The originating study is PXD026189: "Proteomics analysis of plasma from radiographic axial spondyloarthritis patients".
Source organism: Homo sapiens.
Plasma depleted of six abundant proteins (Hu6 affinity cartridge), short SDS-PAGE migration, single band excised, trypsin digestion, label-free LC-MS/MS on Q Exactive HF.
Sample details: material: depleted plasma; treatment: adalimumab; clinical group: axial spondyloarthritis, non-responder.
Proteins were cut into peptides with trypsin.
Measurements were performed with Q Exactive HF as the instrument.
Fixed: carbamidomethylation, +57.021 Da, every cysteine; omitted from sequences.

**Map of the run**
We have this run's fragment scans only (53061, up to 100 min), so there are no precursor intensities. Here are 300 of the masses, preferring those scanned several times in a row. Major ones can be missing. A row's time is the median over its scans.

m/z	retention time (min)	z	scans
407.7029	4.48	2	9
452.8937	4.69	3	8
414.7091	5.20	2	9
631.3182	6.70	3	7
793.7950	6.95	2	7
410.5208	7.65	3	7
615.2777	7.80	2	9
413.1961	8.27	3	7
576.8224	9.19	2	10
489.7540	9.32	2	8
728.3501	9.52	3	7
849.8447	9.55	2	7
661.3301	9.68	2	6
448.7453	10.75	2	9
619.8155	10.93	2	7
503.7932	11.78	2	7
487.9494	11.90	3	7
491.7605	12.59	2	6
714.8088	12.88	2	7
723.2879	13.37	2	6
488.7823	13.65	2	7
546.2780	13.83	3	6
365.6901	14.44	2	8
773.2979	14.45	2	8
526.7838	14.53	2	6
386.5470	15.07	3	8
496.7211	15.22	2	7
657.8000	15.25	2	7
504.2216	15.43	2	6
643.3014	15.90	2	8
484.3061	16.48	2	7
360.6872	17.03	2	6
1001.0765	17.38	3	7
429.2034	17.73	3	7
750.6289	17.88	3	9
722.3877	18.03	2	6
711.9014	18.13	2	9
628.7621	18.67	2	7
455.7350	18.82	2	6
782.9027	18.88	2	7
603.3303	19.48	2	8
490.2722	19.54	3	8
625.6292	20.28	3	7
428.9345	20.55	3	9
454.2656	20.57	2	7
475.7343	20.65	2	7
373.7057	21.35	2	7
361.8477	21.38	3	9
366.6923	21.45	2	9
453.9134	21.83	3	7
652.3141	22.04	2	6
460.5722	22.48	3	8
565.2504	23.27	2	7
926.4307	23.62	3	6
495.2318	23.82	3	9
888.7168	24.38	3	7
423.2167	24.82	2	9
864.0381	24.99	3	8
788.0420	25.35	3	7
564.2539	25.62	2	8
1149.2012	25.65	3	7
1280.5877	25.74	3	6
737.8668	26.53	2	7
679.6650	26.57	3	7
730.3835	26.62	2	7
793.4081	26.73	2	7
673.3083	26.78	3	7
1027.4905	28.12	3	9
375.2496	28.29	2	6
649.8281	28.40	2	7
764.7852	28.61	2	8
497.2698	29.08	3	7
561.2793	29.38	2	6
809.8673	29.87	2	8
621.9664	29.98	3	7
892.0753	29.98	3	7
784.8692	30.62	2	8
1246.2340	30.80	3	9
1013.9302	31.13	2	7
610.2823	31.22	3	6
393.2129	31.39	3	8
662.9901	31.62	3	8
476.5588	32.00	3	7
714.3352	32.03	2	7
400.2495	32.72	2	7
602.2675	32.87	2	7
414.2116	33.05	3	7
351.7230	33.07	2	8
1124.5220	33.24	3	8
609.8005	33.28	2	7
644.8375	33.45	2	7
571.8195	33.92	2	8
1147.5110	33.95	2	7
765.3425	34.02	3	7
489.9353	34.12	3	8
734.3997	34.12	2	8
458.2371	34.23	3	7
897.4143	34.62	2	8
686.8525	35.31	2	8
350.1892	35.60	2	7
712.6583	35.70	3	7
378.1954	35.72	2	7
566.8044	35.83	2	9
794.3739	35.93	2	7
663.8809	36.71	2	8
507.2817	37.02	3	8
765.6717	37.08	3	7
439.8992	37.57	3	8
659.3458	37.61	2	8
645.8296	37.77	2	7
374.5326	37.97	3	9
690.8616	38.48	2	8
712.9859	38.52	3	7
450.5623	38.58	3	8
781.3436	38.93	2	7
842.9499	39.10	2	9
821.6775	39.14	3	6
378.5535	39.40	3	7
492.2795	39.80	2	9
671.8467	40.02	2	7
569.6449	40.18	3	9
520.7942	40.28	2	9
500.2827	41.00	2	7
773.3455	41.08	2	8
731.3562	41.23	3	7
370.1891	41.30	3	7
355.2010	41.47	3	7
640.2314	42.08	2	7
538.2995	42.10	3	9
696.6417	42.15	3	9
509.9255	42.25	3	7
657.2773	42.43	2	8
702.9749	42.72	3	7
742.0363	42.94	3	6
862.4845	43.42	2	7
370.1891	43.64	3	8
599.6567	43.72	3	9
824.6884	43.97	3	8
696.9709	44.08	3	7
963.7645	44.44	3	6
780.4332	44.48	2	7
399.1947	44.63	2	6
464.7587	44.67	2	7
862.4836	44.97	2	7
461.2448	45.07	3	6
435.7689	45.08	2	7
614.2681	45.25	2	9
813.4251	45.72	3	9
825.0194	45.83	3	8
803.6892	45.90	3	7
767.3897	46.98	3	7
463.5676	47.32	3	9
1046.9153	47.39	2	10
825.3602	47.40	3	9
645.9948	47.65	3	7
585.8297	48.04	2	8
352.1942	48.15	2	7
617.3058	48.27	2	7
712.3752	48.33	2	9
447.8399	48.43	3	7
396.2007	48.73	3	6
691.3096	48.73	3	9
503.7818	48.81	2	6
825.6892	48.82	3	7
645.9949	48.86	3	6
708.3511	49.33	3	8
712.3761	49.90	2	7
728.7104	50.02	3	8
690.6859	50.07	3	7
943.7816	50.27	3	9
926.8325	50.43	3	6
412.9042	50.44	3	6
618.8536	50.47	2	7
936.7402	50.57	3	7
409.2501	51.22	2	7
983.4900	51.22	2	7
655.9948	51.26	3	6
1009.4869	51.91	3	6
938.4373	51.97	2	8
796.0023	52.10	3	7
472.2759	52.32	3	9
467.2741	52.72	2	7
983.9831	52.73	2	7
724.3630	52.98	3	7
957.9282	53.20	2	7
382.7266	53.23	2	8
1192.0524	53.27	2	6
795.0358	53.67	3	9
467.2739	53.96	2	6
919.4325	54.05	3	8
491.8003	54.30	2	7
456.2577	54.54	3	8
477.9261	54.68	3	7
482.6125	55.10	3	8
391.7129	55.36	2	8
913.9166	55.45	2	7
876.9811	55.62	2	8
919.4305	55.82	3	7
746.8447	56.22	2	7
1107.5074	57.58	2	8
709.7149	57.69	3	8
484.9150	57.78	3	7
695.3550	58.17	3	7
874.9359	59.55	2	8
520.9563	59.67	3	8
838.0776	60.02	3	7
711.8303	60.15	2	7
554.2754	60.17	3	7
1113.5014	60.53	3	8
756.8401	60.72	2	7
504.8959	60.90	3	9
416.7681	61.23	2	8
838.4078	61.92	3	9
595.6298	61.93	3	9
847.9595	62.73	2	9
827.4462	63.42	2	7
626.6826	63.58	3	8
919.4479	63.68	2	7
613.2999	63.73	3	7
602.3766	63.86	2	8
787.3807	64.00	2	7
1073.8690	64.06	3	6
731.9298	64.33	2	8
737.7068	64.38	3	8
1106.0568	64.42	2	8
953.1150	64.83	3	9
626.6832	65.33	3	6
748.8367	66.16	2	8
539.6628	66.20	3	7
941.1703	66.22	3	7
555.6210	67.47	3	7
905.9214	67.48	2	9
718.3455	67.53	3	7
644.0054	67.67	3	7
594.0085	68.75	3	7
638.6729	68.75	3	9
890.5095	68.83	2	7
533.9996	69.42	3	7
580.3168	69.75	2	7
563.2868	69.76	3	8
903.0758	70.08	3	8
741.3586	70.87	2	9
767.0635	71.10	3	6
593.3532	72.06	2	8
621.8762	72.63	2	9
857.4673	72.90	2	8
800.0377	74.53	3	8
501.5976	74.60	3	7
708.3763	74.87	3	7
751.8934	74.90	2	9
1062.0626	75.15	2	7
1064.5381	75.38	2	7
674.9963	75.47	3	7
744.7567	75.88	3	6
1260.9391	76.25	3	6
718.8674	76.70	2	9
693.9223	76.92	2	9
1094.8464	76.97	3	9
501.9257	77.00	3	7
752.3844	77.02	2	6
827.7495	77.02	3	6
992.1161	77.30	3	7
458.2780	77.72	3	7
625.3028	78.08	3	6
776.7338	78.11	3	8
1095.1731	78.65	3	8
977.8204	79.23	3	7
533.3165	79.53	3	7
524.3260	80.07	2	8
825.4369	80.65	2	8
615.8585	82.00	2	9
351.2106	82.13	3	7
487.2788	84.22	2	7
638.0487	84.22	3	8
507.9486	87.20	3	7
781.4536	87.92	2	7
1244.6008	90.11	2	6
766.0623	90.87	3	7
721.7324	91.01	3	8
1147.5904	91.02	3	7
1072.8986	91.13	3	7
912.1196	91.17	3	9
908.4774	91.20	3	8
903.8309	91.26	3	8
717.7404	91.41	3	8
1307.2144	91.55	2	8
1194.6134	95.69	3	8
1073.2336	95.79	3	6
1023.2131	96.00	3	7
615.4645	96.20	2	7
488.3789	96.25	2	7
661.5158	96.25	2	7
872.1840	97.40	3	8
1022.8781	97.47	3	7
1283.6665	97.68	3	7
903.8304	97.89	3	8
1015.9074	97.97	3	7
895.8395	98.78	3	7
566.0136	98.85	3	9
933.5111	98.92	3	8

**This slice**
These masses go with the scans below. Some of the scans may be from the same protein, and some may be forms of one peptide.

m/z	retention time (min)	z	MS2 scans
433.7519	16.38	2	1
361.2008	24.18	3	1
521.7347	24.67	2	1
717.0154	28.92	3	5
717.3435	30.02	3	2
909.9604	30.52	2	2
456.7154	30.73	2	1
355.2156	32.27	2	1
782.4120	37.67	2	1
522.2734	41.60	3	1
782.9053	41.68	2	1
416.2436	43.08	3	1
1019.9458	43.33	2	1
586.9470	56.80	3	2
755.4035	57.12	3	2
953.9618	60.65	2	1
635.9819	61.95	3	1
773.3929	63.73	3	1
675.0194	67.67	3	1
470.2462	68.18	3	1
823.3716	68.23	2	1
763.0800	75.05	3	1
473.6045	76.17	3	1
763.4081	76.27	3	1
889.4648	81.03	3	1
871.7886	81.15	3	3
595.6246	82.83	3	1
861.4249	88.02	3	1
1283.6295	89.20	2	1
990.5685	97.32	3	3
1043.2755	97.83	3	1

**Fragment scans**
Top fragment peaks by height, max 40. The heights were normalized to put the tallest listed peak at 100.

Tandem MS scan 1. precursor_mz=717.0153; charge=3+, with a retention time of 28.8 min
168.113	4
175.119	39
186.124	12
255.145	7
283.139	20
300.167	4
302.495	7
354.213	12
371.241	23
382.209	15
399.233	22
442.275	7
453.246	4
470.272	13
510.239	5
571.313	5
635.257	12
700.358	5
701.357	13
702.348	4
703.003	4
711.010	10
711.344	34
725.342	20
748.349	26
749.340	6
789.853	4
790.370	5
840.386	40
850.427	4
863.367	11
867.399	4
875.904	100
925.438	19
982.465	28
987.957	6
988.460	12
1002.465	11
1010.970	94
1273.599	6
Potential peptides:
- KGNVATEISTERDLGQCDR, firm
From: Apolipoprotein B-100 (APOB, P04114)
Peak assignments:
| m/z | ion |
|---|---|
| 175.119 | y1 |
| 635.257 | y5 |
| 748.349 | y6 |
| 863.367 | y7 |
| 510.239 | y8++ |
| 725.342 | y12++ |
| 789.853 | y13++ |
| 840.386 | y14++ |
| 875.904 | y15++ |
| 925.438 | y16++ |
| 982.465 | y17++ |
| 1010.970 | y18++ |
| 186.124 | b2 |
| 300.167 | b3 |
| 399.233 | b4 |
| 470.272 | b5 |
| 571.313 | b6 |
| 700.358 | b7 |
| 701.357 | b13++ |
| 850.427 | b16++ |
| 987.957 | b18++ |
| 867.399 | y15-NH3++ |
| 1002.465 | y18-NH3++ |
| 168.113 | b2-H2O |
| 283.139 | b3-NH3 |
| 382.209 | b4-NH3 |
| 453.246 | b5-NH3 |
| 371.241 | a4 |
| 442.275 | a5 |
| 711.010 | parent-H2O+++ |
| 711.344 | parent-NH3+++ |
| 988.460 | b18++ iso1 |

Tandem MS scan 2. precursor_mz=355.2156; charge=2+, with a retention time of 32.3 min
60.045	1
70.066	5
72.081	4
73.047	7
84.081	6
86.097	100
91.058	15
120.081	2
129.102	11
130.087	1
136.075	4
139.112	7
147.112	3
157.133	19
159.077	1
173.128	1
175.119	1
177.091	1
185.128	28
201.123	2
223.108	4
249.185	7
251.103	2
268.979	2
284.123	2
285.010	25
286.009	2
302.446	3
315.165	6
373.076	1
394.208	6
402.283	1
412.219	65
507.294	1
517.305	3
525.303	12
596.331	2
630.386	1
Potential peptides:
- LAIPE[-18.0106]GK, good
From: Apolipoprotein B-100 (APOB, P04114)
Peak assignments:
| m/z | ion |
|---|---|
| 147.112 | y1 |
| 315.165 | y3 |
| 412.219 | y4 |
| 525.303 | y5 |
| 185.128 | b2 |
| 129.102 | y1-H2O |
| 130.087 | y1-NH3 |
| 394.208 | y4-H2O |
| 507.294 | y5-H2O |
| 157.133 | a2 |
| 70.066 | Imm-P |
| 84.081 | Imm-K-NH3 |
| 86.097 | Imm-L/I |

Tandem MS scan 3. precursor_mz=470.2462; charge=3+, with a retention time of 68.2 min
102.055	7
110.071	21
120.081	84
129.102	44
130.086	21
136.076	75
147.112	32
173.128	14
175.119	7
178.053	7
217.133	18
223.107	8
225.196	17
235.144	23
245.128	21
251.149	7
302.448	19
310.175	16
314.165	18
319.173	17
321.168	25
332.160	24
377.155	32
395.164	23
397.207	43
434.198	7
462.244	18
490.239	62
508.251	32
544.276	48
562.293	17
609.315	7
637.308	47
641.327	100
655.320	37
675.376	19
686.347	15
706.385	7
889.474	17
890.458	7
Potential peptides:
- EQHLFLPFSYK, firm
From: Apolipoprotein B-100 (APOB, P04114)
Peak assignments:
| m/z | ion |
|---|---|
| 147.112 | y1 |
| 310.175 | y2 |
| 397.207 | y3 |
| 544.276 | y4 |
| 641.327 | y5 |
| 321.168 | y5++ |
| 395.164 | b3 |
| 508.251 | b4 |
| 655.320 | b5 |
| 129.102 | y1-H2O |
| 130.086 | y1-NH3 |
| 377.155 | b3-H2O |
| 490.239 | b4-H2O |
| 637.308 | b5-H2O |
| 102.055 | a1 |
| 217.133 | internal-PF-CO |
| 245.128 | internal-PF |
| 251.149 | internal-HL |
| 332.160 | internal-PFS |
| 110.071 | Imm-H |
| 120.081 | Imm-F |
| 136.076 | Imm-Y |

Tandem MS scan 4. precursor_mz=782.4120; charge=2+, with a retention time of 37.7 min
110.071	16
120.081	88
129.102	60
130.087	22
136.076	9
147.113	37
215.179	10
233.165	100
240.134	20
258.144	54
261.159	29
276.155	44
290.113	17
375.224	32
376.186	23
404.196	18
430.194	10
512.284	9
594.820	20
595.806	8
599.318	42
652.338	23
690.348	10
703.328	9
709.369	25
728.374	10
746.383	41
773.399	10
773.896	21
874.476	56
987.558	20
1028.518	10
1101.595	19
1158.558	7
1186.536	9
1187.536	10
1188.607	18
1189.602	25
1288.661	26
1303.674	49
Potential peptides:
- FLDSNIKFSHVEK, firm
From: Apolipoprotein B-100 (APOB, P04114)
Peak assignments:
| m/z | ion |
|---|---|
| 147.113 | y1 |
| 276.155 | y2 |
| 375.224 | y3 |
| 512.284 | y4 |
| 599.318 | y5 |
| 746.383 | y6 |
| 874.476 | y7 |
| 987.558 | y8 |
| 1101.595 | y9 |
| 594.820 | y10++ |
| 1303.674 | y11 |
| 652.338 | y11++ |
| 261.159 | b2 |
| 376.186 | b3 |
| 690.348 | b6 |
| 1189.602 | b10 |
| 1288.661 | b11 |
| 709.369 | b12++ |
| 129.102 | y1-H2O |
| 130.087 | y1-NH3 |
| 258.144 | y2-H2O |
| 728.374 | y6-H2O |
| 233.165 | a2 |
| 773.399 | parent-H2O++ |
| 773.896 | parent-NH3++ |
| 430.194 | internal-LDSN |
| 110.071 | Imm-H |
| 120.081 | Imm-F |

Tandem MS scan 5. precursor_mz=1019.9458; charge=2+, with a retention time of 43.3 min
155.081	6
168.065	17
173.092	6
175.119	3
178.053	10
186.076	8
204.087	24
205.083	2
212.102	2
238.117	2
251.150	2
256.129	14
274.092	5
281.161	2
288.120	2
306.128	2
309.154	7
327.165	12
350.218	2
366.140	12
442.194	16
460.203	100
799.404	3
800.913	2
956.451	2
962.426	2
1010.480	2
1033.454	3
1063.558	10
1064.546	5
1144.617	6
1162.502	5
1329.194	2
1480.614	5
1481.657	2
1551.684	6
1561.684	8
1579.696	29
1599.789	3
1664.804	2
Potential peptides:
- KYTYNYEAESSSGVPGTAD, good
From: Apolipoprotein B-100 (APOB, P04114)
Peak assignments:
| m/z | ion |
|---|---|
| 205.083 | y2 |
| 306.128 | y3 |
| 460.203 | y5 |
| 962.426 | b7 |
| 1033.454 | b8 |
| 1162.502 | b9 |
| 1480.614 | b13 |
| 1579.696 | b14 |
| 288.120 | y3-H2O |
| 442.194 | y5-H2O |
| 1561.684 | b14-H2O |
| 1551.684 | a14 |
| 155.081 | internal-PG |
| 173.092 | internal-TA |
| 238.117 | internal-PGT-H2O |
| 256.129 | internal-PGT |
| 327.165 | internal-PGTA |

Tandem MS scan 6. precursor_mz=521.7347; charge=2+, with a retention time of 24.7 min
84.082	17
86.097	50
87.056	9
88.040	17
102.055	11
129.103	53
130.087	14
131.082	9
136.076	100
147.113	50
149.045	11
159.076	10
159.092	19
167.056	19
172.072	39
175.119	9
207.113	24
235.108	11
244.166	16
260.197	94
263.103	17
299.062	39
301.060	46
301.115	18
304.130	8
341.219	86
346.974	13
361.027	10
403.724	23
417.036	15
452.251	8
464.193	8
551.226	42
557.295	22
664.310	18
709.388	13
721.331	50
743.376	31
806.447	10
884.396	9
Potential peptides:
- GTYGLSCQ[+0.9840]R, firm
From: Apolipoprotein B-100 (APOB, P04114)
Peak assignments:
| m/z | ion |
|---|---|
| 175.119 | y1 |
| 464.193 | y3 |
| 551.226 | y4 |
| 664.310 | y5 |
| 721.331 | y6 |
| 884.396 | y7 |
| 159.076 | b2 |
| 304.130 | b3-H2O |
| 131.082 | a2 |
| 86.097 | Imm-L/I |
| 136.076 | Imm-Y |

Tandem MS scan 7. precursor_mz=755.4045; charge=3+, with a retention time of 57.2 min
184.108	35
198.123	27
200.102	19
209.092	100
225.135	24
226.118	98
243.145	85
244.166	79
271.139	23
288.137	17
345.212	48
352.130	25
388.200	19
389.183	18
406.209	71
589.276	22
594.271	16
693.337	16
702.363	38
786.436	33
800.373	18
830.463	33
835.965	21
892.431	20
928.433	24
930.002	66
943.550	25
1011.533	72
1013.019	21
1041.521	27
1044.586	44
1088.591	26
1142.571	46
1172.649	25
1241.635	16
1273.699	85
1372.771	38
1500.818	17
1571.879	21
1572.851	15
Potential peptides:
- NKYGMVAQVTQTLKLEDTPK, firm
From: Apolipoprotein B-100 (APOB, P04114)
Peak assignments:
| m/z | ion |
|---|---|
| 244.166 | y2 |
| 345.212 | y3 |
| 589.276 | y5 |
| 702.363 | y6 |
| 830.463 | y7 |
| 943.550 | y8 |
| 1044.586 | y9 |
| 1172.649 | y10 |
| 1273.699 | y11 |
| 1372.771 | y12 |
| 1500.818 | y13 |
| 1571.879 | y14 |
| 786.436 | y14++ |
| 835.965 | y15++ |
| 930.002 | y17++ |
| 1011.533 | y18++ |
| 243.145 | b2 |
| 406.209 | b3 |
| 594.271 | b5 |
| 693.337 | b6 |
| 892.431 | b8 |
| 225.135 | b2-H2O |
| 226.118 | b2-NH3 |
| 388.200 | b3-H2O |
| 389.183 | b3-NH3 |
| 200.102 | internal-AQ |
| 288.137 | internal-GMV |
| 352.130 | internal-YGM |

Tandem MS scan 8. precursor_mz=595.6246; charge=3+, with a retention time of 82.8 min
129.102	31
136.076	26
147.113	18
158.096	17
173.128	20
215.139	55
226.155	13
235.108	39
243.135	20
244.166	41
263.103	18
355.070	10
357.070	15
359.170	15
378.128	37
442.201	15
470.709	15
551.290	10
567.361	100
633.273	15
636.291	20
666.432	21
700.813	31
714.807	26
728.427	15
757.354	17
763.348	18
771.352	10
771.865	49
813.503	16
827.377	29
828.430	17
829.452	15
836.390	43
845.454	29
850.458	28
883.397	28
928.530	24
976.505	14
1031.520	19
Potential peptides:
- IEGNLIFDPNNYLPK + a potassium ion in place of a proton (+37.956 Da) (site open), tentative
From: Apolipoprotein B-100 (APOB, P04114), if the peptide is right
Peak assignments:
| m/z | ion |
|---|---|
| 147.113 | y1 |
| 244.166 | y2 |
| 845.454 | y7 |
| 771.865 | y13++ |
| 836.390 | y14++ |
| 243.135 | b2 |
| 129.102 | y1-H2O |
| 226.155 | y2-H2O |
| 828.430 | y7-NH3 |
| 763.348 | y13-NH3++ |
| 827.377 | y14-H2O++ |
| 215.139 | a2 |
| 136.076 | Imm-Y |

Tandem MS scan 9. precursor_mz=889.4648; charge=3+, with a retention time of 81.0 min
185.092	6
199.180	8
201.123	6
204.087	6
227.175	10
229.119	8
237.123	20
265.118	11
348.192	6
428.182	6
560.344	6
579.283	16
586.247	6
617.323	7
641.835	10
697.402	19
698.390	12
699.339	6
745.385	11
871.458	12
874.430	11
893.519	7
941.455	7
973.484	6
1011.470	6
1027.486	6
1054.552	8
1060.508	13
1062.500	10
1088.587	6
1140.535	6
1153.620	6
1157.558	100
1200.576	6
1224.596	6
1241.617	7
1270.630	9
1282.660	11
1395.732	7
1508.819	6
Potential peptides:
- SPSQADINKIVQ[+0.9840]ILPWEQNEQVK as its M+1 isotope, good
From: Apolipoprotein B-100 (APOB, P04114)
Peak assignments:
| m/z | ion |
|---|---|
| 617.323 | y5 |
| 745.385 | y6 |
| 874.430 | y7 |
| 1060.508 | y8 |
| 1157.558 | y9 |
| 579.283 | y9++ |
| 1270.630 | y10 |
| 185.092 | b2 |
| 586.247 | b6 |
| 699.339 | b7 |
| 941.455 | b9 |
| 1054.552 | b10 |
| 1153.620 | b11 |
| 1282.660 | b12 |
| 641.835 | b12++ |
| 1395.732 | b13 |
| 698.390 | b13++ |
| 1508.819 | b14 |
| 1140.535 | y9-NH3 |
| 199.180 | internal-IL-CO |
| 201.123 | internal-DI-CO |
| 227.175 | internal-IL |
| 229.119 | internal-DI |

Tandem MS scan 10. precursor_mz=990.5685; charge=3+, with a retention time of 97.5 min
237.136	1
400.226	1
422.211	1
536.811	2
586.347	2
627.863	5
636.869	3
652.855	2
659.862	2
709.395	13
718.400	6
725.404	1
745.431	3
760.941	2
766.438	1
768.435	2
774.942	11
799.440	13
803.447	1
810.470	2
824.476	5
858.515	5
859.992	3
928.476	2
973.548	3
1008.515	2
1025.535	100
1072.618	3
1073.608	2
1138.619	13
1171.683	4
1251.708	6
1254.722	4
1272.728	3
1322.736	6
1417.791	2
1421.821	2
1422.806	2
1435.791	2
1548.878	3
Potential peptides:
- VHANPLLIDVVTYLVALIPEPSAQQLR, firm
From: Apolipoprotein B-100 (APOB, P04114)
Peak assignments:
| m/z | ion |
|---|---|
| 799.440 | y7 |
| 400.226 | y7++ |
| 928.476 | y8 |
| 1025.535 | y9 |
| 1138.619 | y10 |
| 1251.708 | y11 |
| 1322.736 | y12 |
| 1421.821 | y13 |
| 237.136 | b2 |
| 422.211 | b4 |
| 745.431 | b7 |
| 858.515 | b8 |
| 973.548 | b9 |
| 1072.618 | b10 |
| 536.811 | b10++ |
| 1171.683 | b11 |
| 586.347 | b11++ |
| 1272.728 | b12 |
| 636.869 | b12++ |
| 1435.791 | b13 |
| 718.400 | b13++ |
| 1548.878 | b14 |
| 774.942 | b14++ |
| 824.476 | b15++ |
| 859.992 | b16++ |
| 1008.515 | y9-NH3 |
| 1254.722 | b12-H2O |
| 627.863 | b12-H2O++ |
| 1417.791 | b13-H2O |
| 709.395 | b13-H2O++ |
| 766.438 | b14-NH3++ |

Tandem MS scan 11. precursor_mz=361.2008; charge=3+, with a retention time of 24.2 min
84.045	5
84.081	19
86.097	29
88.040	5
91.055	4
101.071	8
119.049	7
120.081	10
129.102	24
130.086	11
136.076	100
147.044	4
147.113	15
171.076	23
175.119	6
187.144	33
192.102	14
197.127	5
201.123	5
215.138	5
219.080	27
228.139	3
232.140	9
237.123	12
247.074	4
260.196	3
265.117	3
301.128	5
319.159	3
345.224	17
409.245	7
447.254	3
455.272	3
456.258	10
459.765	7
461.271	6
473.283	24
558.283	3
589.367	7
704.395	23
Potential peptides:
- YTLN[+0.9840]KNSLK, firm
From: Apolipoprotein B-100 (APOB, P04114)
Peak assignments:
| m/z | ion |
|---|---|
| 147.113 | y1 |
| 260.196 | y2 |
| 461.271 | y4 |
| 589.367 | y5 |
| 704.395 | y6 |
| 409.245 | y7++ |
| 459.765 | y8++ |
| 265.117 | b2 |
| 129.102 | y1-H2O |
| 130.086 | y1-NH3 |
| 237.123 | a2 |
| 187.144 | internal-TL-CO |
| 197.127 | internal-TL-H2O |
| 201.123 | internal-SL |
| 215.138 | internal-TL |
| 84.081 | Imm-K-NH3 |
| 86.097 | Imm-L/I |
| 136.076 | Imm-Y |

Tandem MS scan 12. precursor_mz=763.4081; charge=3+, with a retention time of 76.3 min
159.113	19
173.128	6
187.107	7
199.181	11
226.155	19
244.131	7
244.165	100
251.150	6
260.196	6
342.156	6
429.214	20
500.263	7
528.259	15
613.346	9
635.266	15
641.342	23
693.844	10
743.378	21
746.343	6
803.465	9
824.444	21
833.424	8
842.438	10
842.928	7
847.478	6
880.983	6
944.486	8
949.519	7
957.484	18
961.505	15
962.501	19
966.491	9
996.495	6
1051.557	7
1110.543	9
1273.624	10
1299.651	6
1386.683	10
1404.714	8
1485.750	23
Potential peptides:
- SVGFHLPSREFQ[+0.9840]VPTFTIPK, good
From: Apolipoprotein B-100 (APOB, P04114)
Peak assignments:
| m/z | ion |
|---|---|
| 244.165 | y2 |
| 803.465 | y7 |
| 824.444 | y14++ |
| 880.983 | y15++ |
| 949.519 | y16++ |
| 1051.557 | y18++ |
| 187.107 | b2 |
| 244.131 | b3 |
| 528.259 | b5 |
| 641.342 | b6 |
| 1386.683 | b12 |
| 693.844 | b12++ |
| 1485.750 | b13 |
| 743.378 | b13++ |
| 842.438 | b15++ |
| 966.491 | b17++ |
| 226.155 | y2-H2O |
| 833.424 | b15-H2O++ |
| 957.484 | b17-H2O++ |
| 159.113 | a2 |
| 500.263 | a5 |
| 613.346 | a6 |
| 251.150 | internal-HL |
| 342.156 | internal-GFH |
| 746.343 | internal-PSREFQ[+0.9840] |

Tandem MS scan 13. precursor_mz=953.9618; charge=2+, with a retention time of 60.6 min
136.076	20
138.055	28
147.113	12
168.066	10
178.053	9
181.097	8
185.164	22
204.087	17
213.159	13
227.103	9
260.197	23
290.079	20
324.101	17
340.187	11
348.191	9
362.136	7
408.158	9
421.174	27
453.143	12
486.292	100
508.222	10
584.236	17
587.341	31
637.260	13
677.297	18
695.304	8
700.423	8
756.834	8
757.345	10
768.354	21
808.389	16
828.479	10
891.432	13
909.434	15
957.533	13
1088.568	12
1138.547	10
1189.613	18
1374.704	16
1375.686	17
Potential peptides:
- VIGN[+0.9840]M[+15.9949]GQ[+0.9840]TMEQLTPELK, fair
- VIGN[+0.9840]M[+15.9949]GQTMEQLTPELK as its M+1 isotope, speculative
- VIGNM[+15.9949]GQ[+0.9840]TMEQLTPELK as its M+1 isotope, speculative
Deamidation and a 13C precursor both add about 1 Da.
From: Apolipoprotein B-100 (APOB, P04114)
Peak assignments for the first candidate:
| m/z | ion |
|---|---|
| 147.113 | y1 |
| 260.197 | y2 |
| 486.292 | y4 |
| 587.341 | y5 |
| 700.423 | y6 |
| 828.479 | y7 |
| 957.533 | y8 |
| 1088.568 | y9 |
| 1189.613 | y10 |
| 1375.686 | y12 |
| 213.159 | b2 |
| 185.164 | a2 |
| 227.103 | internal-PE |
| 340.187 | internal-PEL |
| 362.136 | internal-Q[+0.9840]TM |

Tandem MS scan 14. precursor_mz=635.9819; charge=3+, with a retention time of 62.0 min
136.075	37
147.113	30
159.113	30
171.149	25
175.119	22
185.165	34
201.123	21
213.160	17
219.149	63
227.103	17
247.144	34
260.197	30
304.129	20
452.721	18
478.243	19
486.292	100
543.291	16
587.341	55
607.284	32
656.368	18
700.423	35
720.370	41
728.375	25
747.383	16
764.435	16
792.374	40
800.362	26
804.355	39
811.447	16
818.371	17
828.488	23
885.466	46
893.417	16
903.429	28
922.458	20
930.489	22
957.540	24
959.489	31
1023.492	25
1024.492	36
Potential peptides:
- VIGNM[+15.9949]GQ[+0.9840]TMEQLTPELK, tentative
- VIGN[+0.9840]M[+15.9949]GQTMEQLTPELK, tentative
Same sequence; the site is what is uncertain.
From: Apolipoprotein B-100 (APOB, P04114)
Peak assignments for the first candidate:
| m/z | ion |
|---|---|
| 147.113 | y1 |
| 260.197 | y2 |
| 486.292 | y4 |
| 587.341 | y5 |
| 700.423 | y6 |
| 828.488 | y7 |
| 213.160 | b2 |
| 818.371 | b8 |
| 800.362 | b8-H2O |
| 185.165 | a2 |

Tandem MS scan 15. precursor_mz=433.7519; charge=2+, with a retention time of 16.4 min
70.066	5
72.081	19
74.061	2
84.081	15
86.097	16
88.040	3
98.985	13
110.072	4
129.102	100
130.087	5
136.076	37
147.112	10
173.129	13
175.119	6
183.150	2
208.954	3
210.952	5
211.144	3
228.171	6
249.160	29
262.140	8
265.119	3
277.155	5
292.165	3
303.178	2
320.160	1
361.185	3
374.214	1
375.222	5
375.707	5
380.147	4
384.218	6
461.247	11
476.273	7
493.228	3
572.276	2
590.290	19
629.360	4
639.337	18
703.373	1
Potential peptides:
- VKYTLN[+0.9840]K, firm
From: Apolipoprotein B-100 (APOB, P04114)
Peak assignments:
| m/z | ion |
|---|---|
| 147.112 | y1 |
| 262.140 | y2 |
| 375.222 | y3 |
| 476.273 | y4 |
| 639.337 | y5 |
| 384.218 | y6++ |
| 228.171 | b2 |
| 129.102 | y1-H2O |
| 130.087 | y1-NH3 |
| 375.707 | y6-NH3++ |
| 211.144 | b2-NH3 |
| 374.214 | b3-NH3 |
| 703.373 | b6-NH3 |
| 493.228 | internal-YTLN[+0.9840] |
| 72.081 | Imm-V |
| 74.061 | Imm-T |
| 84.081 | Imm-K-NH3 |
| 86.097 | Imm-L/I |
| 136.076 | Imm-Y |

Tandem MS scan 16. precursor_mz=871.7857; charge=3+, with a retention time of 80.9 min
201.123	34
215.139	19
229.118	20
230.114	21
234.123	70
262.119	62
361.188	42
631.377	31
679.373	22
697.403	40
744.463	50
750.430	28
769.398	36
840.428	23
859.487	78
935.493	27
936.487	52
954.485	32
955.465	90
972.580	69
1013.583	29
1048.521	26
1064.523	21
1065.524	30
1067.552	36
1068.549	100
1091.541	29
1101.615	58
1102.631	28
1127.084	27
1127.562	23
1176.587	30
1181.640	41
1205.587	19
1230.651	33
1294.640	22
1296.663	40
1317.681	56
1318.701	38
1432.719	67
Potential peptides:
- NFVASHIAN[+0.9840]ILN[+0.9840]SEELDIQDLKK, firm
From: Apolipoprotein B-100 (APOB, P04114)
Peak assignments:
| m/z | ion |
|---|---|
| 631.377 | y5 |
| 744.463 | y6 |
| 859.487 | y7 |
| 972.580 | y8 |
| 1101.615 | y9 |
| 1230.651 | y10 |
| 1317.681 | y11 |
| 1432.719 | y12 |
| 1127.084 | y20++ |
| 262.119 | b2 |
| 361.188 | b3 |
| 769.398 | b7 |
| 840.428 | b8 |
| 955.465 | b9 |
| 1068.549 | b10 |
| 1181.640 | b11 |
| 1296.663 | b12 |
| 234.123 | a2 |
| 201.123 | internal-N[+0.9840]I-CO |
| 229.118 | internal-N[+0.9840]I |

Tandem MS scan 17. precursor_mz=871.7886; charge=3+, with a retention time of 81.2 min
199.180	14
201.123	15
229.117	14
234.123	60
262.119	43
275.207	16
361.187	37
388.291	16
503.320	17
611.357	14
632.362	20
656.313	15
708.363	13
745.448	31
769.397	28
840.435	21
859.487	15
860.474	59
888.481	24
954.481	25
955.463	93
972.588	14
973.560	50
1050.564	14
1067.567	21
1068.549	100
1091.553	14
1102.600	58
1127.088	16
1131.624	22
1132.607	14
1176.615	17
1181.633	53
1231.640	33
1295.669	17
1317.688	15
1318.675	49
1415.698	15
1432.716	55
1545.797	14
Same precursor as scan 16 and at about the same time. A modification may sit on another residue here, which would move the fragments between the two sites. Recurring here: that scan's b3, b7, b8, b9, b10, b11, y12 and y20++.
Potential peptides:
- NFVASHIAN[+0.9840]ILNSEELDIQ[+0.9840]DLKK, firm
From: Apolipoprotein B-100 (APOB, P04114)
Peak assignments:
| m/z | ion |
|---|---|
| 275.207 | y2 |
| 388.291 | y3 |
| 503.320 | y4 |
| 632.362 | y5 |
| 745.448 | y6 |
| 860.474 | y7 |
| 973.560 | y8 |
| 1102.600 | y9 |
| 1231.640 | y10 |
| 1318.675 | y11 |
| 1432.716 | y12 |
| 1545.797 | y13 |
| 1091.553 | y19++ |
| 1127.088 | y20++ |
| 1176.615 | y21++ |
| 262.119 | b2 |
| 361.187 | b3 |
| 656.313 | b6 |
| 769.397 | b7 |
| 840.435 | b8 |
| 955.463 | b9 |
| 1068.549 | b10 |
| 1181.633 | b11 |
| 1295.669 | b12 |
| 1415.698 | y12-NH3 |
| 234.123 | a2 |
| 201.123 | internal-N[+0.9840]I-CO |
| 229.117 | internal-N[+0.9840]I |

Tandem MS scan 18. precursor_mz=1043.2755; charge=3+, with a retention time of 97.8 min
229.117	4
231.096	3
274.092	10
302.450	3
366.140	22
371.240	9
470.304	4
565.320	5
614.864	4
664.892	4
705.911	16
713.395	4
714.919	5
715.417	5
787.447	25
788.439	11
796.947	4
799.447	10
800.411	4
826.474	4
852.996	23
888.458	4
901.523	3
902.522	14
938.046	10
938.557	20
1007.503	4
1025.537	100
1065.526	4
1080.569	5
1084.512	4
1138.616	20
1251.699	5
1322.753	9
Potential peptides:
- RVHANPLLIDVVTYLVALIPEPSAQQLR as its M+2 isotope, good
From: Apolipoprotein B-100 (APOB, P04114)
Peak assignments:
| m/z | ion |
|---|---|
| 799.447 | y7 |
| 1025.537 | y9 |
| 1138.616 | y10 |
| 1251.699 | y11 |
| 1322.753 | y12 |
| 788.439 | b7 |
| 901.523 | b8 |
| 565.320 | b10++ |
| 614.864 | b11++ |
| 714.919 | b13++ |
| 852.996 | b15++ |
| 902.522 | b16++ |
| 938.046 | b17++ |
| 705.911 | b13-H2O++ |
| 787.447 | b14-H2O++ |
| 229.117 | internal-ID |
| 715.417 | b13++ iso1 |

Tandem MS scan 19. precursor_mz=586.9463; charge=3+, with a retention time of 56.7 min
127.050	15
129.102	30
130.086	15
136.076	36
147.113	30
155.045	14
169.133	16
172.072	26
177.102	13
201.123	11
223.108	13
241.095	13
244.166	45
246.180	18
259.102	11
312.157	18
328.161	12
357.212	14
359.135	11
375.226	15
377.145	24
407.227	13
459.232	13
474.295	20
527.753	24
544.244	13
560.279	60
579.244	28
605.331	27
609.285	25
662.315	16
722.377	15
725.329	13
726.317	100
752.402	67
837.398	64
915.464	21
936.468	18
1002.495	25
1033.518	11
Potential peptides:
- KM[+15.9949]TSN[+0.9840]FPVDLSDYPK, good
From: Apolipoprotein B-100 (APOB, P04114)
Peak assignments:
| m/z | ion |
|---|---|
| 147.113 | y1 |
| 244.166 | y2 |
| 407.227 | y3 |
| 609.285 | y5 |
| 722.377 | y6 |
| 837.398 | y7 |
| 936.468 | y8 |
| 1033.518 | y9 |
| 544.244 | y14+++ |
| 579.244 | b5 |
| 726.317 | b6 |
| 129.102 | y1-H2O |
| 130.086 | y1-NH3 |
| 662.315 | b6-CH4SO |
| 201.123 | internal-LS |
| 312.157 | internal-PVD |
| 136.076 | Imm-Y |

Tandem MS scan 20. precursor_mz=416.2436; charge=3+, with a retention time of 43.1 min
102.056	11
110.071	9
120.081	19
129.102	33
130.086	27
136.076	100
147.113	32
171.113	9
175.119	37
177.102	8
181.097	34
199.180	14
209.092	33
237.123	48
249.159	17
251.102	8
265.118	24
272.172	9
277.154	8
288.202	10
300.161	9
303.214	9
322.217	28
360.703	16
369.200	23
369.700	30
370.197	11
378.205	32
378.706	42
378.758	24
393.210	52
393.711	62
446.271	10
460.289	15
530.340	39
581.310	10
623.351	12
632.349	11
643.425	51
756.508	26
Potential peptides:
- EPTYILNIKR, firm
From: Apolipoprotein B-100 (APOB, P04114)
Peak assignments:
| m/z | ion |
|---|---|
| 175.119 | y1 |
| 303.214 | y2 |
| 530.340 | y4 |
| 643.425 | y5 |
| 322.217 | y5++ |
| 756.508 | y6 |
| 378.758 | y6++ |
| 460.289 | y7++ |
| 209.092 | b2-H2O |
| 102.056 | a1 |
| 378.205 | internal-TYI |
| 136.076 | Imm-Y |

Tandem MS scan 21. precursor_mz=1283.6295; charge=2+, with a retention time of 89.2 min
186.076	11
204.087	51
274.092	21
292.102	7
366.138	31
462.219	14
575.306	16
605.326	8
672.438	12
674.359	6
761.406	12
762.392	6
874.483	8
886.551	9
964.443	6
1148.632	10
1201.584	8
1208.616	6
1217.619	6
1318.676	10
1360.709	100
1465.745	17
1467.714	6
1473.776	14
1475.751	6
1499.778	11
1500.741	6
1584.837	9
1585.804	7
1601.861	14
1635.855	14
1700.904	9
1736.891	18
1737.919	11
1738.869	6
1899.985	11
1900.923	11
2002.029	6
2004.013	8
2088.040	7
Potential peptides:
- Q[+0.9840]SMTLSSEVQIPDFDVDLGTILR as its M+1 isotope, fair
From: Apolipoprotein B-100 (APOB, P04114), if the peptide is right
Peak assignments:
| m/z | ion |
|---|---|
| 672.438 | y6 |
| 886.551 | y8 |
| 1148.632 | y10 |
| 1360.709 | y12 |
| 1473.776 | y13 |
| 1601.861 | y14 |
| 1700.904 | y15 |
| 2004.013 | y18 |
| 964.443 | b9 |
| 1584.837 | y14-NH3 |
| 1899.985 | y17-NH3 |

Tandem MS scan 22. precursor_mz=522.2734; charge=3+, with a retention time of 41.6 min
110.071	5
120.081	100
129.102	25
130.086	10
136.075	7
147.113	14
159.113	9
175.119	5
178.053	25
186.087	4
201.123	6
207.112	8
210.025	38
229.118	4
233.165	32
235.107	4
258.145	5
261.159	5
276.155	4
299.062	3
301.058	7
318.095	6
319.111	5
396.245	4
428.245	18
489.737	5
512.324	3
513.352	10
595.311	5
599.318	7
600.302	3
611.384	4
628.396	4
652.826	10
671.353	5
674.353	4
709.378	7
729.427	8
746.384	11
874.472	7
Compared with scan 4, the neutral mass is about 0.99 Da heavier. Shared peaks include scan 4's b2, y1, y2, y5, y6 and y7. Shifted by that mass, divided by the ion's charge: scan 4's y10++ to 595.311, y11++ to 652.826.
Potential peptides:
- FLDSN[+0.9840]IKFSHVEK, good
From: Apolipoprotein B-100 (APOB, P04114)
Peak assignments:
| m/z | ion |
|---|---|
| 147.113 | y1 |
| 276.155 | y2 |
| 599.318 | y5 |
| 746.384 | y6 |
| 874.472 | y7 |
| 595.311 | y10++ |
| 652.826 | y11++ |
| 709.378 | y12++ |
| 261.159 | b2 |
| 129.102 | y1-H2O |
| 130.086 | y1-NH3 |
| 258.145 | y2-H2O |
| 233.165 | a2 |
| 201.123 | internal-LD-CO |
| 207.112 | internal-FS-CO |
| 229.118 | internal-LD |
| 235.107 | internal-FS |
| 318.095 | internal-DSN[+0.9840] |
| 110.071 | Imm-H |
| 120.081 | Imm-F |

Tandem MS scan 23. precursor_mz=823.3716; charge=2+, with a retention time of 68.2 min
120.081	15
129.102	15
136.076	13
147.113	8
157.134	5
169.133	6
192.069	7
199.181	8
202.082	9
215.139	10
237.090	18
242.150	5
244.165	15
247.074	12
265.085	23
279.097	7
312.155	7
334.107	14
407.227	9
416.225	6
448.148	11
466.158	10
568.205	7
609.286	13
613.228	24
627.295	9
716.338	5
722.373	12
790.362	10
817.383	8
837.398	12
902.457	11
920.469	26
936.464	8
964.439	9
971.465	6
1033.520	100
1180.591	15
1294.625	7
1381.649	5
Against scan 19, this peptide measures about 113.09 Da lighter. Recurring here: that scan's y1, y2, y3, y5, y6, y7, y8 and y9. Moved by the same mass: that scan's b5 to 466.158 (b4 here), b6 to 613.228 (b5 here).
Potential peptides:
- M[+31.9898]TSNFPVDLSDYPK, good
From: Apolipoprotein B-100 (APOB, P04114)
Peak assignments:
| m/z | ion |
|---|---|
| 147.113 | y1 |
| 244.165 | y2 |
| 407.227 | y3 |
| 609.286 | y5 |
| 722.373 | y6 |
| 837.398 | y7 |
| 936.464 | y8 |
| 1033.520 | y9 |
| 1180.591 | y10 |
| 1294.625 | y11 |
| 1381.649 | y12 |
| 265.085 | b2 |
| 466.158 | b4 |
| 613.228 | b5 |
| 129.102 | y1-H2O |
| 247.074 | b2-H2O |
| 334.107 | b3-H2O |
| 448.148 | b4-H2O |
| 237.090 | a2 |
| 202.082 | internal-SN |
| 279.097 | internal-DY |
| 312.155 | internal-PVD |
| 627.295 | internal-PVDLSD |
| 120.081 | Imm-F |
| 136.076 | Imm-Y |

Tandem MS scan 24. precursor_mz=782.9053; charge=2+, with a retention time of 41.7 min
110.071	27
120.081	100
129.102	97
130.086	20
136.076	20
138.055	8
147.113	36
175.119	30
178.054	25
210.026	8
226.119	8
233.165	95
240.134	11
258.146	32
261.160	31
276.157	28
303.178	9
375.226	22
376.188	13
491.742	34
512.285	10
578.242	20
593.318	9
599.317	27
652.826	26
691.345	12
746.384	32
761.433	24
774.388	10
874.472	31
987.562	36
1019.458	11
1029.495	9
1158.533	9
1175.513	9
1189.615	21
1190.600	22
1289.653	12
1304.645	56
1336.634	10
The same neutral mass as scan 22, in a different charge state and at about the same time. The peaks in common include that scan's b2, y1, y2, y5, y6, y7 and y11++.
Potential peptides:
- FLDSN[+0.9840]IKFSHVEK, firm
From: Apolipoprotein B-100 (APOB, P04114)
Peak assignments:
| m/z | ion |
|---|---|
| 147.113 | y1 |
| 276.157 | y2 |
| 375.226 | y3 |
| 512.285 | y4 |
| 599.317 | y5 |
| 746.384 | y6 |
| 874.472 | y7 |
| 987.562 | y8 |
| 1189.615 | y10 |
| 1304.645 | y11 |
| 652.826 | y11++ |
| 261.160 | b2 |
| 376.188 | b3 |
| 578.242 | b5 |
| 1190.600 | b10 |
| 1289.653 | b11 |
| 129.102 | y1-H2O |
| 130.086 | y1-NH3 |
| 258.146 | y2-H2O |
| 233.165 | a2 |
| 774.388 | parent-NH3++ |
| 110.071 | Imm-H |
| 120.081 | Imm-F |

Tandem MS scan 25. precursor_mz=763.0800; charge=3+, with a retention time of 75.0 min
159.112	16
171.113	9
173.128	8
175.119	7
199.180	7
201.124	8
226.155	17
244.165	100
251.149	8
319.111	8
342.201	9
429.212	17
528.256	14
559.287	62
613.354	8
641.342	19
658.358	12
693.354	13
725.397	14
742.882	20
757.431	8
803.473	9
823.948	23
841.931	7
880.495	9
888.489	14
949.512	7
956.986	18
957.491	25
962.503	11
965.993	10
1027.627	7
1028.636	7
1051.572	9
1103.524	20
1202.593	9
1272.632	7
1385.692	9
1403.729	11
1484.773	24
Compared with scan 12, this peptide measures about 0.98 Da lighter. Recurring here: scan 12's b5, b6, y2 and y7. Moved by the same mass, divided by the ion's charge: scan 12's b12 to 1385.692, b12++ to 693.354, b13 to 1484.773, b13++ to 742.882, b15++ to 841.931.
Potential peptides:
- SVGFHLPSREFQVPTFTIPK, good
From: Apolipoprotein B-100 (APOB, P04114)
Peak assignments:
| m/z | ion |
|---|---|
| 244.165 | y2 |
| 803.473 | y7 |
| 823.948 | y14++ |
| 880.495 | y15++ |
| 528.256 | b5 |
| 641.342 | b6 |
| 1385.692 | b12 |
| 693.354 | b12++ |
| 1484.773 | b13 |
| 742.882 | b13++ |
| 841.931 | b15++ |
| 965.993 | b17++ |
| 226.155 | y2-H2O |
| 956.986 | b17-H2O++ |
| 957.491 | b17-NH3++ |
| 159.112 | a2 |
| 251.149 | internal-HL |

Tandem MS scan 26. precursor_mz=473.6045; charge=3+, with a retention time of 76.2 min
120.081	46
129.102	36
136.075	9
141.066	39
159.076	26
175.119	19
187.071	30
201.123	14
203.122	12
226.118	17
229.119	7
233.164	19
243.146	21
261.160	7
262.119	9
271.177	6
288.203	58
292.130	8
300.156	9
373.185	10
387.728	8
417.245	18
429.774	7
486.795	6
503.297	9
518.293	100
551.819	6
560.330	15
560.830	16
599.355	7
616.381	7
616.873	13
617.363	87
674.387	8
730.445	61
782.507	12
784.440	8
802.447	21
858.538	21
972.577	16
Potential peptides:
- AN[+0.9840]LFNKLVTELR, firm
From: Apolipoprotein B-100 (APOB, P04114)
Peak assignments:
| m/z | ion |
|---|---|
| 175.119 | y1 |
| 288.203 | y2 |
| 417.245 | y3 |
| 518.293 | y4 |
| 617.363 | y5 |
| 730.445 | y6 |
| 858.538 | y7 |
| 429.774 | y7++ |
| 972.577 | y8 |
| 486.795 | y8++ |
| 560.330 | y9++ |
| 616.873 | y10++ |
| 674.387 | y11++ |
| 187.071 | b2 |
| 300.156 | b3 |
| 802.447 | b7 |
| 271.177 | y2-NH3 |
| 599.355 | y5-H2O |
| 551.819 | y9-NH3++ |
| 784.440 | b7-H2O |
| 159.076 | a2 |
| 201.123 | internal-VT |
| 229.119 | internal-N[+0.9840]L |
| 233.164 | internal-LF-CO |
| 243.146 | internal-NK |
| 261.160 | internal-LF |
| 262.119 | internal-FN |
| 503.297 | internal-LFNK |
| 120.081 | Imm-F |
| 560.830 | y9++ iso1 |

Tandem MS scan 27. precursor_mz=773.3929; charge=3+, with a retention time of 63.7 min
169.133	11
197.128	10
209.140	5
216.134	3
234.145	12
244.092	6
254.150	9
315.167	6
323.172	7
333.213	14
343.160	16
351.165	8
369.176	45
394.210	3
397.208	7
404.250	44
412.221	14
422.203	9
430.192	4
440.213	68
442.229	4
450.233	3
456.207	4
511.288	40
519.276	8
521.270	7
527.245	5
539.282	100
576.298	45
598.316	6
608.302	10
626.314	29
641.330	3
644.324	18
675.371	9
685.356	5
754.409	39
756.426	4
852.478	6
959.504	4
Potential peptides: unassigned

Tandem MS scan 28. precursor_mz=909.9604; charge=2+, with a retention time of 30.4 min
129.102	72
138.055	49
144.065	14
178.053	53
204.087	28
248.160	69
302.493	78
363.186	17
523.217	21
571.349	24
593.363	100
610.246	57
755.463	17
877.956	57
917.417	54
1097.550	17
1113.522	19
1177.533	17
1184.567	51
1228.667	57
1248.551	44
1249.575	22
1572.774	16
Potential peptides:
- KITEVALM[+15.9949]GHLSCDTK, firm
From: Apolipoprotein B-100 (APOB, P04114)
Peak assignments:
| m/z | ion |
|---|---|
| 248.160 | y2 |
| 363.186 | y3 |
| 523.217 | y4 |
| 610.246 | y5 |
| 917.417 | y8 |
| 1177.533 | y10 |
| 571.349 | b5 |
| 755.463 | b7 |
| 129.102 | y1-H2O |
| 1184.567 | y11-CH4SO |
| 877.956 | parent-CH4SO++ |

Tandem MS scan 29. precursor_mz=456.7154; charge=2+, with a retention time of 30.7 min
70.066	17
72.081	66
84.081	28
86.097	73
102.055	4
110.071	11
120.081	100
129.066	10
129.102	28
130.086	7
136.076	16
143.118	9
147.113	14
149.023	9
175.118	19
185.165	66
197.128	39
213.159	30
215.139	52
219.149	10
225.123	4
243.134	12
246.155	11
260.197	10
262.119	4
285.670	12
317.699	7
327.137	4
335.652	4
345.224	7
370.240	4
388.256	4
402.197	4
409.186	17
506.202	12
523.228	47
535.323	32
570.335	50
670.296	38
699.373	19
Potential peptides:
- EIFNM[+31.9898]AR, good
From: Apolipoprotein B-100 (APOB, P04114)
Peak assignments:
| m/z | ion |
|---|---|
| 175.118 | y1 |
| 246.155 | y2 |
| 409.186 | y3 |
| 523.228 | y4 |
| 262.119 | y4++ |
| 670.296 | y5 |
| 335.652 | y5++ |
| 243.134 | b2 |
| 506.202 | y4-NH3 |
| 327.137 | y5-NH3++ |
| 225.123 | b2-H2O |
| 102.055 | a1 |
| 215.139 | a2 |
| 86.097 | Imm-L/I |
| 120.081 | Imm-F |

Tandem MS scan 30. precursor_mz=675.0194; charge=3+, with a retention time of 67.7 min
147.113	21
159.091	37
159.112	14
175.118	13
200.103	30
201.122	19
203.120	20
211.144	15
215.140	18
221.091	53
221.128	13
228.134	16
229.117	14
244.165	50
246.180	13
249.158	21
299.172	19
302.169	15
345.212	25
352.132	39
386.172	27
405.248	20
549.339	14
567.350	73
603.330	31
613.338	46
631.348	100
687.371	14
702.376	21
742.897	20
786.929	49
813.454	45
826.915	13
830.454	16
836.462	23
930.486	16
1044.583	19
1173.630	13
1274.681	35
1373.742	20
Against scan 7, this peptide measures about 241.16 Da lighter. The peaks in common include that scan's y2, y3, y6, y7 and y9.
Potential peptides:
- YGMVAQVTQ[+0.9840]TLKLEDTPK, firm
From: Apolipoprotein B-100 (APOB, P04114)
Peak assignments:
| m/z | ion |
|---|---|
| 147.113 | y1 |
| 244.165 | y2 |
| 345.212 | y3 |
| 702.376 | y6 |
| 830.454 | y7 |
| 1044.583 | y9 |
| 1173.630 | y10 |
| 1274.681 | y11 |
| 1373.742 | y12 |
| 687.371 | y12++ |
| 786.929 | y14++ |
| 836.462 | y15++ |
| 930.486 | y17++ |
| 221.091 | b2 |
| 352.132 | b3 |
| 742.897 | y13-NH3++ |
| 200.103 | internal-AQ |
| 201.122 | internal-VT |
| 215.140 | internal-TL |
| 228.134 | internal-QV |
| 299.172 | internal-VAQ |

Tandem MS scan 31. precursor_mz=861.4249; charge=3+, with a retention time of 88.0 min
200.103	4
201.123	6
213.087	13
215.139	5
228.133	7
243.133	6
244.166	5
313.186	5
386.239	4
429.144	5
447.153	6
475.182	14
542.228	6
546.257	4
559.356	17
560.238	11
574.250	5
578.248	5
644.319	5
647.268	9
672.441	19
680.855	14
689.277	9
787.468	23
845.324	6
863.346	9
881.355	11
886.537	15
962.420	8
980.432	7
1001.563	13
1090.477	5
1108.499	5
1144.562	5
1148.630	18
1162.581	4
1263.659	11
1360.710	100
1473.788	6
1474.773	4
Potential peptides:
- Q[+0.9840]SM[+15.9949]TLSSEVQIPDFDVDLGTILR as its M+1 isotope, good
From: Apolipoprotein B-100 (APOB, P04114)
Peak assignments:
| m/z | ion |
|---|---|
| 559.356 | y5 |
| 672.441 | y6 |
| 787.468 | y7 |
| 886.537 | y8 |
| 1001.563 | y9 |
| 1148.630 | y10 |
| 1263.659 | y11 |
| 1360.710 | y12 |
| 680.855 | y12++ |
| 1473.788 | y13 |
| 578.248 | b5 |
| 881.355 | b8 |
| 980.432 | b9 |
| 447.153 | b4-H2O |
| 560.238 | b5-H2O |
| 647.268 | b6-H2O |
| 863.346 | b8-H2O |
| 962.420 | b9-H2O |
| 1090.477 | b10-H2O |
| 201.123 | internal-LS |
| 213.087 | internal-PD |
| 215.139 | internal-TL |
| 228.133 | internal-VQ |
| 475.182 | internal-PDFD |
| 574.250 | internal-PDFDV |
| 689.277 | internal-PDFDVD |

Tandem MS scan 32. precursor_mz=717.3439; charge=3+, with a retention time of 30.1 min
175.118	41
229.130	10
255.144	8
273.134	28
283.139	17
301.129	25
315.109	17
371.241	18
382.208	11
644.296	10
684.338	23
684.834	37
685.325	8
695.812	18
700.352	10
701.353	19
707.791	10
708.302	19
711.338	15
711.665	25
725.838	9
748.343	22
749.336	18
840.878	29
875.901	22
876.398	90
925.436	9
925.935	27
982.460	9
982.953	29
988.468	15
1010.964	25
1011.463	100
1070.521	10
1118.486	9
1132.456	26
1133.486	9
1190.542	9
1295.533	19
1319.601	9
Against scan 1, this peptide measures about 0.99 Da heavier. Recurring here: scan 1's b7, b13++ and y1. Moved by the same mass, divided by the ion's charge: that scan's b18++ to 988.468, y6 to 749.336, y12++ to 725.838, y14++ to 840.878, y15++ to 876.398.
Potential peptides:
- KGNVATEISTERDLGQ[+0.9840]CDR, fair
From: Apolipoprotein B-100 (APOB, P04114), if the peptide is right
Peak assignments:
| m/z | ion |
|---|---|
| 175.118 | y1 |
| 749.336 | y6 |
| 725.838 | y12++ |
| 840.878 | y14++ |
| 876.398 | y15++ |
| 925.935 | y16++ |
| 982.953 | y17++ |
| 1011.463 | y18++ |
| 700.352 | b7 |
| 701.353 | b13++ |
| 988.468 | b18++ |
| 1132.456 | y9-NH3 |
| 283.139 | b3-NH3 |
| 382.208 | b4-NH3 |
| 711.338 | parent-H2O+++ |
| 711.665 | parent-NH3+++ |

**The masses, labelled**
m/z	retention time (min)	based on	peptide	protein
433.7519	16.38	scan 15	VKYTLN[+0.9840]K	APOB
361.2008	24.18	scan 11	YTLN[+0.9840]KNSLK	APOB
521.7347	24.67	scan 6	GTYGLSCQ[+0.9840]R	APOB
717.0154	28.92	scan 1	KGNVATEISTERDLGQCDR	APOB
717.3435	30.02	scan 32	KGNVATEISTERDLGQ[+0.9840]CDR (uncertain)	APOB, if the peptide is right
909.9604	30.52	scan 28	KITEVALM[+15.9949]GHLSCDTK	APOB
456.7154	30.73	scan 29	EIFNM[+31.9898]AR	APOB
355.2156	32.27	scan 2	LAIPE[-18.0106]GK	APOB
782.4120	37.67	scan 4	FLDSNIKFSHVEK	APOB
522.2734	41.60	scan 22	FLDSN[+0.9840]IKFSHVEK	APOB
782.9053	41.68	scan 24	FLDSN[+0.9840]IKFSHVEK	APOB
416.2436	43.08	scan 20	EPTYILNIKR	APOB
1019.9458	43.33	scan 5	KYTYNYEAESSSGVPGTAD	APOB
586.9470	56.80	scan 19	KM[+15.9949]TSN[+0.9840]FPVDLSDYPK	APOB
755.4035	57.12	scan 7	NKYGMVAQVTQTLKLEDTPK	APOB
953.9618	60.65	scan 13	VIGN[+0.9840]M[+15.9949]GQ[+0.9840]TMEQLTPELK (uncertain)	APOB
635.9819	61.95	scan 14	VIGNM[+15.9949]GQ[+0.9840]TMEQLTPELK (site uncertain)	APOB
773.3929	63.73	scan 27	unknown	-
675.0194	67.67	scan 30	YGMVAQVTQ[+0.9840]TLKLEDTPK	APOB
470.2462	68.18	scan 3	EQHLFLPFSYK	APOB
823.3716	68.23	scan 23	M[+31.9898]TSNFPVDLSDYPK	APOB
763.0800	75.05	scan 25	SVGFHLPSREFQVPTFTIPK	APOB
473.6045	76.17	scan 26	AN[+0.9840]LFNKLVTELR	APOB
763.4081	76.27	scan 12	SVGFHLPSREFQ[+0.9840]VPTFTIPK	APOB
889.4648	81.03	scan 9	SPSQADINKIVQ[+0.9840]ILPWEQNEQVK as its M+1 isotope	APOB
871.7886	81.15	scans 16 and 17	NFVASHIAN[+0.9840]ILN[+0.9840]SEELDIQDLKK	APOB
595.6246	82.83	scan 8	IEGNLIFDPNNYLPK and a potassium ion in place of a proton (+37.956 Da), position not fixed by the fragments (only a guess)	APOB, if the peptide is right
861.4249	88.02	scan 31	Q[+0.9840]SM[+15.9949]TLSSEVQIPDFDVDLGTILR as its M+1 isotope	APOB
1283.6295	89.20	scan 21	Q[+0.9840]SMTLSSEVQIPDFDVDLGTILR as its M+1 isotope (uncertain)	APOB, if the peptide is right
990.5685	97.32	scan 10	VHANPLLIDVVTYLVALIPEPSAQQLR	APOB
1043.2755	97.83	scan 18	RVHANPLLIDVVTYLVALIPEPSAQQLR as its M+2 isotope	APOB

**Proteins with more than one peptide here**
- Scans 1, 2, 3, 4, 5, 6, 7, 9, 10, 11, 12, 13, 14, 15, 16, 17, 18, 19, 20, 22, 23, 24, 25, 26, 28, 29, 30 and 31: 23 peptides of Apolipoprotein B-100 (APOB, P04114). These scans cover residues 51-69, 133-139, 149-158, 196-214, 263-293, 345-356, 400-434, 491-507, 568-613, 1056-1078, 1100-1115, 1188-1202, 1285-1295, 1325-1344, 1430-1442 and 1499-1507 of its 4563 residues. Scans 8, 21 and 32 may belong here too.